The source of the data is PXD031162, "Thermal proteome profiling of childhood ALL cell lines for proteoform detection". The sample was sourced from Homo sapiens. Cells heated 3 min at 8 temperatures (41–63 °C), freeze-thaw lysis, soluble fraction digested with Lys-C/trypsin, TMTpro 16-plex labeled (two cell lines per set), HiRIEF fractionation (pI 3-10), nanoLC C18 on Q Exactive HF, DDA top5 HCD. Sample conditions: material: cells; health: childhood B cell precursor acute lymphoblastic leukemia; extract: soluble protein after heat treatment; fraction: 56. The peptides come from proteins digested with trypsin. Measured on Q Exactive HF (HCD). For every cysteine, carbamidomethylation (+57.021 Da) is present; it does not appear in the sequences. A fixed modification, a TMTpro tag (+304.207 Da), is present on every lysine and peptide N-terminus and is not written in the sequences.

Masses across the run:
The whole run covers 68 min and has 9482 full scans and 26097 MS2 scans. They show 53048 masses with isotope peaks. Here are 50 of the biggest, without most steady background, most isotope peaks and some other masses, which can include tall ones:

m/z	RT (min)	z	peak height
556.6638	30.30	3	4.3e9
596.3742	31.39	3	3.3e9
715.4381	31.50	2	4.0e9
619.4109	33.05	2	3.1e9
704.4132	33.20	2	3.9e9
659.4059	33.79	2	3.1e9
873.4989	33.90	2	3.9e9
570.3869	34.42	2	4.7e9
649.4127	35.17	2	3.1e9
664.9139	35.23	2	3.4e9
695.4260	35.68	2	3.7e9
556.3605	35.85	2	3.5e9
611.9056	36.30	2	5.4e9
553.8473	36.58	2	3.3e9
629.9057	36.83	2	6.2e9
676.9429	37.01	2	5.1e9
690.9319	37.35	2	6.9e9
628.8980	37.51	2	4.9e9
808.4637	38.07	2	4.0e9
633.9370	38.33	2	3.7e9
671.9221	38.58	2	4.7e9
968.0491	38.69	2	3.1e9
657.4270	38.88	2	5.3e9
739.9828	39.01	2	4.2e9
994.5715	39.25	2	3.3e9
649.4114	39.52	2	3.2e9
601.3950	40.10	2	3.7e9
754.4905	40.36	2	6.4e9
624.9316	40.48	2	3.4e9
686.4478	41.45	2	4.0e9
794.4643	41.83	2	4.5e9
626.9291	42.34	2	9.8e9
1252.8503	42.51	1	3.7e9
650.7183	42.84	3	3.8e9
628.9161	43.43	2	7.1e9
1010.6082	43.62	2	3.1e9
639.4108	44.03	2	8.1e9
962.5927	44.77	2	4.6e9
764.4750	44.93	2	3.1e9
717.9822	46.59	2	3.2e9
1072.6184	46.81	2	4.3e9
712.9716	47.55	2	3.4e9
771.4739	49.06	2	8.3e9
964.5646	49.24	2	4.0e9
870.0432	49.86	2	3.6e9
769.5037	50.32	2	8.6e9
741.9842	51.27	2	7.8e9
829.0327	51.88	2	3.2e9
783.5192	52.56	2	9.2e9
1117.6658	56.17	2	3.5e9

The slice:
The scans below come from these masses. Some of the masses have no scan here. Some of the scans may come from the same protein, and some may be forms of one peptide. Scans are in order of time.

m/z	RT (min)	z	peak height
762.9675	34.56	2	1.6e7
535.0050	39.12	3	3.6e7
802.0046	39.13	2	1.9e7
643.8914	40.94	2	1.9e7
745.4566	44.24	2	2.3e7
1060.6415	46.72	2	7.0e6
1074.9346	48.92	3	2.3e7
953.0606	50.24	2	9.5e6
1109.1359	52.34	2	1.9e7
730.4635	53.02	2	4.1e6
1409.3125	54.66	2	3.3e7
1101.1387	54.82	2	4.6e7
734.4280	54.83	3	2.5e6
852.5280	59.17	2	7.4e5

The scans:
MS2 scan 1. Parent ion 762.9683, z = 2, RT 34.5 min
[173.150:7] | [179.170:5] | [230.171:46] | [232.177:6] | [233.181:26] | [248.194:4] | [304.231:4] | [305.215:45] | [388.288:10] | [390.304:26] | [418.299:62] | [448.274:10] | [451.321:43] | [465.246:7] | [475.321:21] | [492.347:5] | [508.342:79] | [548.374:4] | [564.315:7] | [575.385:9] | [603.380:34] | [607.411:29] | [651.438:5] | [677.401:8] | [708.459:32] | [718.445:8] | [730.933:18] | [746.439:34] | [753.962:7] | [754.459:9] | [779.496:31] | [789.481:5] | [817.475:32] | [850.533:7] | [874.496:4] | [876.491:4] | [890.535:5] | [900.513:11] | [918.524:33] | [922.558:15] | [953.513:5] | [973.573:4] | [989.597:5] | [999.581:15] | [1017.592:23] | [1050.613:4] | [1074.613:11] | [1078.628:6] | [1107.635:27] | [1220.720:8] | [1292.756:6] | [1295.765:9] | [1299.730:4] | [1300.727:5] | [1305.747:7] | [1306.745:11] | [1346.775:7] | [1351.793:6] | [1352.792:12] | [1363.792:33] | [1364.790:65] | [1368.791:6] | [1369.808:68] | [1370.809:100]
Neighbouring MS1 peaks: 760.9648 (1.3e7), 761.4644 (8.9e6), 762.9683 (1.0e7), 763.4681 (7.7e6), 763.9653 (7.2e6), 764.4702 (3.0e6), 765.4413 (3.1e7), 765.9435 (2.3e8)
Fragment ions:
451.321: y1
508.342: y2
607.411: y3
708.459: y4
779.496: y5
922.558: y6
1050.613: y7
1107.635: y8
418.299: b1
475.321: b2
603.380: b3
746.439: b4
817.475: b5
918.524: b6
1017.592: b7
1074.613: b8
900.513: b6-H2O
999.581: b7-H2O
390.304: a1
575.385: a3
718.445: a4
789.481: a5
890.535: a6
989.597: a7
753.962: prec-H2O^2
754.459: prec-NH3^2
305.215: intact tag
Putative peptide: LGQE[+14.0157]ATVGK (90%)
Protein: ATP-citrate synthase (ACLY, P53396)

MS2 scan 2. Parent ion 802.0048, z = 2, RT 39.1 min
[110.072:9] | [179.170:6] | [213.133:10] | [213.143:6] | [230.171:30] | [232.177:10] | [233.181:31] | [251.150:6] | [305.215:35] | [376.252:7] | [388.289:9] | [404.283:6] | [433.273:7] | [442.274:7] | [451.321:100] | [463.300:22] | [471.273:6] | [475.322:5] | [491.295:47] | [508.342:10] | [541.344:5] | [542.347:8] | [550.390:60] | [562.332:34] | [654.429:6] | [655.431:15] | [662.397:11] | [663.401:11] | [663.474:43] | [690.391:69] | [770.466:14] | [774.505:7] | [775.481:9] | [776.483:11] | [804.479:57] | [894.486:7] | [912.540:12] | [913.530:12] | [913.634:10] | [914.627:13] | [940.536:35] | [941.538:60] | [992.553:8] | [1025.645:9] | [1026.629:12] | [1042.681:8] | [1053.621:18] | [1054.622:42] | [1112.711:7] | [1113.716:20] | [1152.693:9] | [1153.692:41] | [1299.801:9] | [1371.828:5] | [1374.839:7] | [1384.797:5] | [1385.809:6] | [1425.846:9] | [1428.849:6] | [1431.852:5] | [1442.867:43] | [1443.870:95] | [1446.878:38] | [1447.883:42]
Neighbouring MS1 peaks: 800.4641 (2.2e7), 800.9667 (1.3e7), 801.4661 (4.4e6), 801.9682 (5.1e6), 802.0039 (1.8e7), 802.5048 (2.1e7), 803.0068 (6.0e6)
Fragment ions:
451.321: y1
550.390: y2
663.474: y3
1112.711: y7
491.295: b1
562.332: b2
690.391: b3
940.536: b5
1053.621: b6
1152.693: b7
463.300: a1
662.397: a3
912.540: a5
110.072: immonium H
305.215: intact tag
Putative peptide: WAQIHLVK (95%)
Protein: Lysosomal alpha-mannosidase (MAN2B1, O00754)

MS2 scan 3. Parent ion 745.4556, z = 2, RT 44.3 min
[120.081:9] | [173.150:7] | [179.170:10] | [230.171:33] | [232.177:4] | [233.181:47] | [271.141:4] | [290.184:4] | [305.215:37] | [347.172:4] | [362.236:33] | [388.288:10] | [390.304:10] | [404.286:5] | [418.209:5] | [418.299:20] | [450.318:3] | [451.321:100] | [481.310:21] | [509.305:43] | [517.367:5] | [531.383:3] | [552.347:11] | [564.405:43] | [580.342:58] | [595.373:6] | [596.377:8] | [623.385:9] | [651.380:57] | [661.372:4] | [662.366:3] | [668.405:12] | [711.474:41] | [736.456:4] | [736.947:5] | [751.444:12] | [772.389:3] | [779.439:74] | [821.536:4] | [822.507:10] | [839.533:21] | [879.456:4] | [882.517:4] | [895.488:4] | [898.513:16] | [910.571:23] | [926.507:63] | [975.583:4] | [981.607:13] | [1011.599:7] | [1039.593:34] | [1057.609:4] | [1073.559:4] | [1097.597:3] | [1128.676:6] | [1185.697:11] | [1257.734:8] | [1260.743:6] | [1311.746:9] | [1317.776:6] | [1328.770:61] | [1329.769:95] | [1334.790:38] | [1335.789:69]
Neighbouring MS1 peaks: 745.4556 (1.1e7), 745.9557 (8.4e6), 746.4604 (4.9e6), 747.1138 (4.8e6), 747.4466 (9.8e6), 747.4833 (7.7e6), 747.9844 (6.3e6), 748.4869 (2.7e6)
Fragment ions:
451.321: y1
564.405: y2
711.474: y3
839.533: y4
910.571: y5
981.607: y6
1128.676: y7
362.236: b1
509.305: b2
580.342: b3
651.380: b4
779.439: b5
926.507: b6
1039.593: b7
822.507: y4-NH3
481.310: a2
552.347: a3
623.385: a4
751.444: a5
898.513: a6
1011.599: a7
736.456: prec-H2O^2
736.947: prec-NH3^2
271.141: AAQ internal
347.172: AQF internal
418.209: FAAQ internal
120.081: immonium F
305.215: intact tag
Putative peptide: GFAAQFIK (99%)
Protein: CCR4-NOT transcription complex subunit 1 (CNOT1, A5YKK6)

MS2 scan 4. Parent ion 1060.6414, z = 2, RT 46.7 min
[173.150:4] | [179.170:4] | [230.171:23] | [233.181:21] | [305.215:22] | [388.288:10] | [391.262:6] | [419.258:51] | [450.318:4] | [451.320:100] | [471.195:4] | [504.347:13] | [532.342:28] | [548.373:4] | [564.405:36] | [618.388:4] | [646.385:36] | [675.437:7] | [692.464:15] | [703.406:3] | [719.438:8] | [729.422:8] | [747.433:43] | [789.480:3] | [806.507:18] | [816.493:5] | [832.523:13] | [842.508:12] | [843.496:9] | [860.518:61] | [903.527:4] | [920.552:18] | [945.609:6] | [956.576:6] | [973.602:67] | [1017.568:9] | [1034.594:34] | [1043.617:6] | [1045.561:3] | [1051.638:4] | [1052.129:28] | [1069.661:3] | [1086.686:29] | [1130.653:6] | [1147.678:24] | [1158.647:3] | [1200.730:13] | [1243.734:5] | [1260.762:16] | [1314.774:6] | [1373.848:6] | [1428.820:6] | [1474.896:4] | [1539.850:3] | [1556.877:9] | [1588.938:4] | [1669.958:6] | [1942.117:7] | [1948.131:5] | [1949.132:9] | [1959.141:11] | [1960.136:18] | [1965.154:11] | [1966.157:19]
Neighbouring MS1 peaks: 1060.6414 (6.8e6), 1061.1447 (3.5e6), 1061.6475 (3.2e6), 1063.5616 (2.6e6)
Fragment ions:
451.320: y1
564.405: y2
692.464: y3
806.507: y4
920.552: y5
1034.594: y6
1147.678: y7
1260.762: y8
1373.848: y9
1474.896: y10
1588.938: y11
419.258: b1
532.342: b2
646.385: b3
747.433: b4
860.518: b5
973.602: b6
1086.686: b7
1200.730: b8
1314.774: b9
1428.820: b10
1556.877: b11
1669.958: b12
675.437: y3-NH3
789.480: y4-NH3
903.527: y5-NH3
1017.568: y6-NH3
1130.653: y7-NH3
1243.734: y8-NH3
729.422: b4-H2O
842.508: b5-H2O
843.496: b5-NH3
956.576: b6-NH3
1069.661: b7-NH3
1539.850: b11-NH3
391.262: a1
504.347: a2
618.388: a3
719.438: a4
832.523: a5
945.609: a6
1051.638: prec-H2O^2
1052.129: prec-NH3^2
471.195: NNNQ internal
305.215: intact tag
Putative peptide: NLNTLLLNNNQIK (99%)
Protein: Peroxidasin homolog (PXDN, Q92626)

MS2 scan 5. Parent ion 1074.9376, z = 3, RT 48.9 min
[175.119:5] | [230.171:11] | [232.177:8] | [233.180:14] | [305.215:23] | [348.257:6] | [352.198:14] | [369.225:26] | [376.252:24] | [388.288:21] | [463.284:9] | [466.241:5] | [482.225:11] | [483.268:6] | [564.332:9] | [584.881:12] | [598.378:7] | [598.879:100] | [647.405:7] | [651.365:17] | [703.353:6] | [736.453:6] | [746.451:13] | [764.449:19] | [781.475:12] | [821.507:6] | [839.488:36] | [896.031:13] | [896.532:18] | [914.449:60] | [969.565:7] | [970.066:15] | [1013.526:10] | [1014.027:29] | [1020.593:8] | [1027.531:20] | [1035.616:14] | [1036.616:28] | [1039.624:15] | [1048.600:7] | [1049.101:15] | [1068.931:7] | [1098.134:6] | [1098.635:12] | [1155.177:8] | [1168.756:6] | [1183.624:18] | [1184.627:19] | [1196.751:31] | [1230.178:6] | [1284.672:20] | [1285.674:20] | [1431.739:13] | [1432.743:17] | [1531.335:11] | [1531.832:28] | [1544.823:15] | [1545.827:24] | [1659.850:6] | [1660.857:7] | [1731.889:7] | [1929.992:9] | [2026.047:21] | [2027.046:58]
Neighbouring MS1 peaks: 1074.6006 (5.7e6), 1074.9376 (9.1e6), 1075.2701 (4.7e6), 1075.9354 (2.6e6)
Fragment ions:
175.119: y1
369.225: y3
483.268: y4
703.353: y6
914.449: y8
1027.531: y9
1183.624: y11
1284.672: y12
1431.739: y13
1544.823: y14
1659.850: y15
2026.047: y19
1013.526: y19^2
376.252: b1
463.284: b2
564.332: b3
651.365: b4
764.449: b5
1196.751: b6
598.879: b6^2
647.405: b7^2
746.451: b9^2
839.488: b11^2
896.031: b12^2
969.565: b13^2
1048.600: b15^2
1098.134: b16^2
352.198: y3-NH3
466.241: y4-NH3
348.257: a1
736.453: a5
1168.756: a6
1068.931: prec-NH3^3
482.225: PPTAD internal
305.215: intact tag
896.532: b12^2 isotope
970.066: b13^2 isotope
1014.027: y19^2 isotope
1049.101: b15^2 isotope
1098.635: b16^2 isotope
1184.627: y11 isotope
1285.674: y12 isotope
1432.743: y13 isotope
1545.827: y14 isotope
1660.857: y15 isotope
2027.046: y19 isotope
Putative peptide: ASTSLKPPTADLFTGVLPNGYNPPR with an M+1 precursor (99%)
Protein: Lysosomal alpha-mannosidase (MAN2B1, O00754)

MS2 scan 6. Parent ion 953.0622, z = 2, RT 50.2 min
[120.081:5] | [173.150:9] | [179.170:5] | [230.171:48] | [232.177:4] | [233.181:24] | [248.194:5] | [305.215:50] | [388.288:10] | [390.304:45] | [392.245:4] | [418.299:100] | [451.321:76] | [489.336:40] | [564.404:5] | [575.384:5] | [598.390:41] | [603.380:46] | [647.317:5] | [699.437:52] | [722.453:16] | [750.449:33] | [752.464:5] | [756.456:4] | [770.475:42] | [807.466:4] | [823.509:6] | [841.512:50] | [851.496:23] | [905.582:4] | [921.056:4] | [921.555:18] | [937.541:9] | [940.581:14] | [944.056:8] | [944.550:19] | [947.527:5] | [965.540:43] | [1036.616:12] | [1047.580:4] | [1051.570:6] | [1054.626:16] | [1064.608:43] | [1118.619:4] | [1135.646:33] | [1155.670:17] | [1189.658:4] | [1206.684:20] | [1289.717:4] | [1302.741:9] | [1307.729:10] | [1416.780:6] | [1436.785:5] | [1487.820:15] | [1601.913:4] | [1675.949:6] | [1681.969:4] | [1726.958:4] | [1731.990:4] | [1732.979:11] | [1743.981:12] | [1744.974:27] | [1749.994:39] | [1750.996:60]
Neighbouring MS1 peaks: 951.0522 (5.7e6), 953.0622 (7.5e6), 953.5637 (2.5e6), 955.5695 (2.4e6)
Fragment ions:
451.321: y1
598.390: y2
699.437: y3
770.475: y4
841.512: y5
940.581: y6
1054.626: y7
1155.670: y8
1302.741: y9
1416.780: y10
1487.820: y11
418.299: b1
489.336: b2
603.380: b3
750.449: b4
851.496: b5
965.540: b6
1064.608: b7
1135.646: b8
1206.684: b9
1307.729: b10
752.464: y4-H2O
823.509: y5-H2O
1036.616: y7-H2O
947.527: b6-H2O
1047.580: b7-NH3
1118.619: b8-NH3
1189.658: b9-NH3
1289.717: b10-H2O
1436.785: b11-H2O
390.304: a1
575.384: a3
722.453: a4
937.541: a6
944.056: prec-H2O^2
944.550: prec-NH3^2
120.081: immonium F
305.215: intact tag
Putative peptide: IANFTNVAATFK (99%)
Protein: ATP-citrate synthase (ACLY, P53396)

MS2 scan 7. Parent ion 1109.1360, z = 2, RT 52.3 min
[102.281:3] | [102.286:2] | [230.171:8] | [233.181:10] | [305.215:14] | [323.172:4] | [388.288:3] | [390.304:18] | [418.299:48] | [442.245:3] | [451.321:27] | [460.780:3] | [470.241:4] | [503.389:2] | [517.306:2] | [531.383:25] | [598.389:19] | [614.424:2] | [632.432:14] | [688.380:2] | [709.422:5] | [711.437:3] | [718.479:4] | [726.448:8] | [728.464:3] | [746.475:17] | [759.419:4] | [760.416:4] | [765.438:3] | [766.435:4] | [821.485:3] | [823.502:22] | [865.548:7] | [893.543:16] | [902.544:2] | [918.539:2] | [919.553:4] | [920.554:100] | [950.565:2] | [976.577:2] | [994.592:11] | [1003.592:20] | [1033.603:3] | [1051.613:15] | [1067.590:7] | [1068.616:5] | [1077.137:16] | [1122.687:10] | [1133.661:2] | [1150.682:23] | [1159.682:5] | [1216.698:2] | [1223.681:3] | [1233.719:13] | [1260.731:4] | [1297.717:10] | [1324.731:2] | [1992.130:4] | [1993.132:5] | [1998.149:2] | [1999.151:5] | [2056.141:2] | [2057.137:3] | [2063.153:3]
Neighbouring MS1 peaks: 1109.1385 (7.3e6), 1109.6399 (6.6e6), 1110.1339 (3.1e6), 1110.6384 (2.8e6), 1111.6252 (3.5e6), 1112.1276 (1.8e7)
Fragment ions:
451.321: y1
598.389: y2
726.448: y3
823.502: y4
920.554: y5
1067.590: y6
1223.681: y8
1324.731: y9
418.299: b1
531.383: b2
632.432: b3
746.475: b4
893.543: b5
994.592: b6
1051.613: b7
1150.682: b8
1297.717: b9
709.422: y3-NH3
1003.592: y6-CH4SO
1159.682: y8-CH4SO
1260.731: y9-CH4SO
614.424: b3-H2O
728.464: b4-H2O
976.577: b6-H2O
1033.603: b7-H2O
1133.661: b8-NH3
1233.719: b9-CH4SO
390.304: a1
503.389: a2
718.479: a4
865.548: a5
1122.687: a8
1077.137: prec-CH4SO^2
323.172: PPQ internal
470.241: PPQF internal
305.215: intact tag
Putative peptide: ILTNFTGVM[+15.9949]PPQFK (99%)
Protein: CCR4-NOT transcription complex subunit 1 (CNOT1, A5YKK6)

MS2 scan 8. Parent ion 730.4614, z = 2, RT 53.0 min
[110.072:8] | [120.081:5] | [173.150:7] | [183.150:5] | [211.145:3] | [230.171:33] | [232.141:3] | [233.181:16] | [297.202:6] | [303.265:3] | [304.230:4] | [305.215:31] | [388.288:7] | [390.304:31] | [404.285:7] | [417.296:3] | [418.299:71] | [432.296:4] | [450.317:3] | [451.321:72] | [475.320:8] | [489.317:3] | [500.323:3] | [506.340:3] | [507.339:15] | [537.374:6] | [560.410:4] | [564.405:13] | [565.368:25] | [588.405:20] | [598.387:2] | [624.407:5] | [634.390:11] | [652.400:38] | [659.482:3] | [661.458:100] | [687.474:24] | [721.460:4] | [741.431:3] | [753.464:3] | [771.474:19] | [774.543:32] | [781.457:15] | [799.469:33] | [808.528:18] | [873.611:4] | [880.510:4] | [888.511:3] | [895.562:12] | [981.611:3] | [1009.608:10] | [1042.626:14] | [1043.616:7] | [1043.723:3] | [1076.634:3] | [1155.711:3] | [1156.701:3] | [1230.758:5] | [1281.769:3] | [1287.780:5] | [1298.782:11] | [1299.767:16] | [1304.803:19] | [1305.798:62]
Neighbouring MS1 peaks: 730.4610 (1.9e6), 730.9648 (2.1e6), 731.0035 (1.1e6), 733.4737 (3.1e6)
Fragment ions:
451.321: y1
564.405: y2
661.458: y3
808.528: y4
895.562: y5
1042.626: y6
418.299: b1
565.368: b2
652.400: b3
799.469: b4
1009.608: b6
634.390: b3-H2O
781.457: b4-H2O
390.304: a1
537.374: a2
624.407: a3
771.474: a4
981.611: a6
721.460: prec-H2O^2
183.150: PI-CO internal
211.145: PI internal
120.081: immonium F
305.215: intact tag
Putative peptide: LFSFPIK (99%)
Protein: CCR4-NOT transcription complex subunit 1 (CNOT1, A5YKK6)

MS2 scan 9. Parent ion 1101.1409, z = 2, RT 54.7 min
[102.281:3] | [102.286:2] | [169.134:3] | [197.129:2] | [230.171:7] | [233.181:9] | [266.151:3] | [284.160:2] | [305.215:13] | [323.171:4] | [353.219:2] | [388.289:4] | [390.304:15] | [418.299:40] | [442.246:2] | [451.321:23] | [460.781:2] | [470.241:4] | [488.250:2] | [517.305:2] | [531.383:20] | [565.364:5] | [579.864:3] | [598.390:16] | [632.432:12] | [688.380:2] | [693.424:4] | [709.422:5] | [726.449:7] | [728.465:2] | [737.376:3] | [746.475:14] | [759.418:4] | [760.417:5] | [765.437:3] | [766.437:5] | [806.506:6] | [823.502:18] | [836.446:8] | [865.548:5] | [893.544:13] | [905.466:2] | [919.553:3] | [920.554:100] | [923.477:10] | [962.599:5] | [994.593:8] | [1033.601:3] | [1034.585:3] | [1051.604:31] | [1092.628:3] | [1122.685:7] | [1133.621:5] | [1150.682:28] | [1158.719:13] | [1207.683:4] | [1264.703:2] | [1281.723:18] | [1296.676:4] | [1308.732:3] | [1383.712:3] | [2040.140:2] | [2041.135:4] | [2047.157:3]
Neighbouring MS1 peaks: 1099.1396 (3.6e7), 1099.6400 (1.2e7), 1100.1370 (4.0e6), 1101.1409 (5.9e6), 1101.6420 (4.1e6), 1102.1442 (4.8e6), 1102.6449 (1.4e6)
Compared with scan 7, this peptide measures about 15.99 Da lighter. Shared peaks include that scan's b6, b7, b8, y1, y2, y3, y4 and y5. Shifted by that mass: scan 7's b9 to 1281.723, y8 to 1207.683, y9 to 1308.732.
Fragment ions:
451.321: y1
598.390: y2
726.449: y3
823.502: y4
920.554: y5
1207.683: y8
1308.732: y9
418.299: b1
531.383: b2
632.432: b3
746.475: b4
893.544: b5
994.593: b6
1051.604: b7
1150.682: b8
1281.723: b9
709.422: y3-NH3
728.465: b4-H2O
1033.601: b7-H2O
1034.585: b7-NH3
1264.703: b9-NH3
390.304: a1
865.548: a5
1122.685: a8
1092.628: prec-NH3^2
323.171: PPQ internal
470.241: PPQF internal
305.215: intact tag
Putative peptide: ILTNFTGVMPPQFK (99%)
Protein: CCR4-NOT transcription complex subunit 1 (CNOT1, A5YKK6)

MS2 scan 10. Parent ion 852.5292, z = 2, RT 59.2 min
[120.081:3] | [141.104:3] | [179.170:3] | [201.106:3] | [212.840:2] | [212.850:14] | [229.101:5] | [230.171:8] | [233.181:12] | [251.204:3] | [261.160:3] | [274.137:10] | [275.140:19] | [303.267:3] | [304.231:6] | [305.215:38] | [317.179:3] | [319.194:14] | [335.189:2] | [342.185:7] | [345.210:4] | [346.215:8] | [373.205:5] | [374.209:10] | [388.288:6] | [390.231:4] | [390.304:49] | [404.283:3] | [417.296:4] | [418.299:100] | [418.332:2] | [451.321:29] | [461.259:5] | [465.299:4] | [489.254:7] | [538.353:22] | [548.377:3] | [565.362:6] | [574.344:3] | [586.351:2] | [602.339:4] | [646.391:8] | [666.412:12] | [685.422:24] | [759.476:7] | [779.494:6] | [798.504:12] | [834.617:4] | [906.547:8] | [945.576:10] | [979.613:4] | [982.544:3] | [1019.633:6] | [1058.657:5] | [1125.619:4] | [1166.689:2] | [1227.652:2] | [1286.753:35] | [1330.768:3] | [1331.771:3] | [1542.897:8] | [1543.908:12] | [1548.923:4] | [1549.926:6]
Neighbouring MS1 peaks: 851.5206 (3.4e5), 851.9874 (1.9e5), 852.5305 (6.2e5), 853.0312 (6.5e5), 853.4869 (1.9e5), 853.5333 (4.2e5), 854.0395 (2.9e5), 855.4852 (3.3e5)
Fragment ions:
451.321: y1
538.353: y2
685.422: y3
798.504: y4
945.576: y5
1058.657: y6
1286.753: y8
418.299: b1
646.391: b3
759.476: b4
906.547: b5
1019.633: b6
1166.689: b7
586.351: y7-H2O^2
390.304: a1
201.106: PM-CO internal
229.101: PM internal
261.160: LF internal
342.185: PML internal
489.254: PMLF internal
602.339: PMLFL internal
120.081: immonium F
305.215: intact tag
Putative peptide: IPMLFLFSK (99%)
Protein: ER degradation-enhancing alpha-mannosidase-like protein 3 (EDEM3, Q9BZQ6)

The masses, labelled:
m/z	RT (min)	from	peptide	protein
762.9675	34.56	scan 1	LGQE[+14.0157]ATVGK	ACLY
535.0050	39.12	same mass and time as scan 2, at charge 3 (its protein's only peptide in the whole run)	WAQIHLVK	MAN2B1 (rests on one peptide)
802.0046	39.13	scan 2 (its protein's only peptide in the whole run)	WAQIHLVK	MAN2B1 (rests on one peptide)
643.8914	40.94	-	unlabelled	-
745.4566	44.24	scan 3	GFAAQFIK	CNOT1
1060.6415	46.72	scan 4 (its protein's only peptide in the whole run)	NLNTLLLNNNQIK	PXDN (rests on one peptide)
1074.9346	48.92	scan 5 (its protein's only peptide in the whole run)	ASTSLKPPTADLFTGVLPNGYNPPR with an M+1 precursor	MAN2B1 (rests on one peptide)
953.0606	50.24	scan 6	IANFTNVAATFK	ACLY
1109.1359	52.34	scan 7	ILTNFTGVM[+15.9949]PPQFK	CNOT1
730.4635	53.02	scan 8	LFSFPIK	CNOT1
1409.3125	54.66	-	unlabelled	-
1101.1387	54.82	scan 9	ILTNFTGVMPPQFK	CNOT1
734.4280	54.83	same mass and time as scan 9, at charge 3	ILTNFTGVMPPQFK	CNOT1
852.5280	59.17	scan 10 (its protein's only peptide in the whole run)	IPMLFLFSK	EDEM3 (rests on one peptide)

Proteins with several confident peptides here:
- Scans 1 and 6: 2 peptides of ATP-citrate synthase (ACLY, P53396). These scans cover residues 89-97 and 344-355 of its 1101 residues.
- Scans 2 and 5: 2 peptides of Lysosomal alpha-mannosidase (MAN2B1, O00754). These scans cover residues 241-265 and 675-682 of its 1011 residues.
- Scans 3, 7, 8 and 9: 3 peptides of CCR4-NOT transcription complex subunit 1 (CNOT1, A5YKK6). These scans cover residues 143-150, 472-478 and 2164-2177 of its 2376 residues.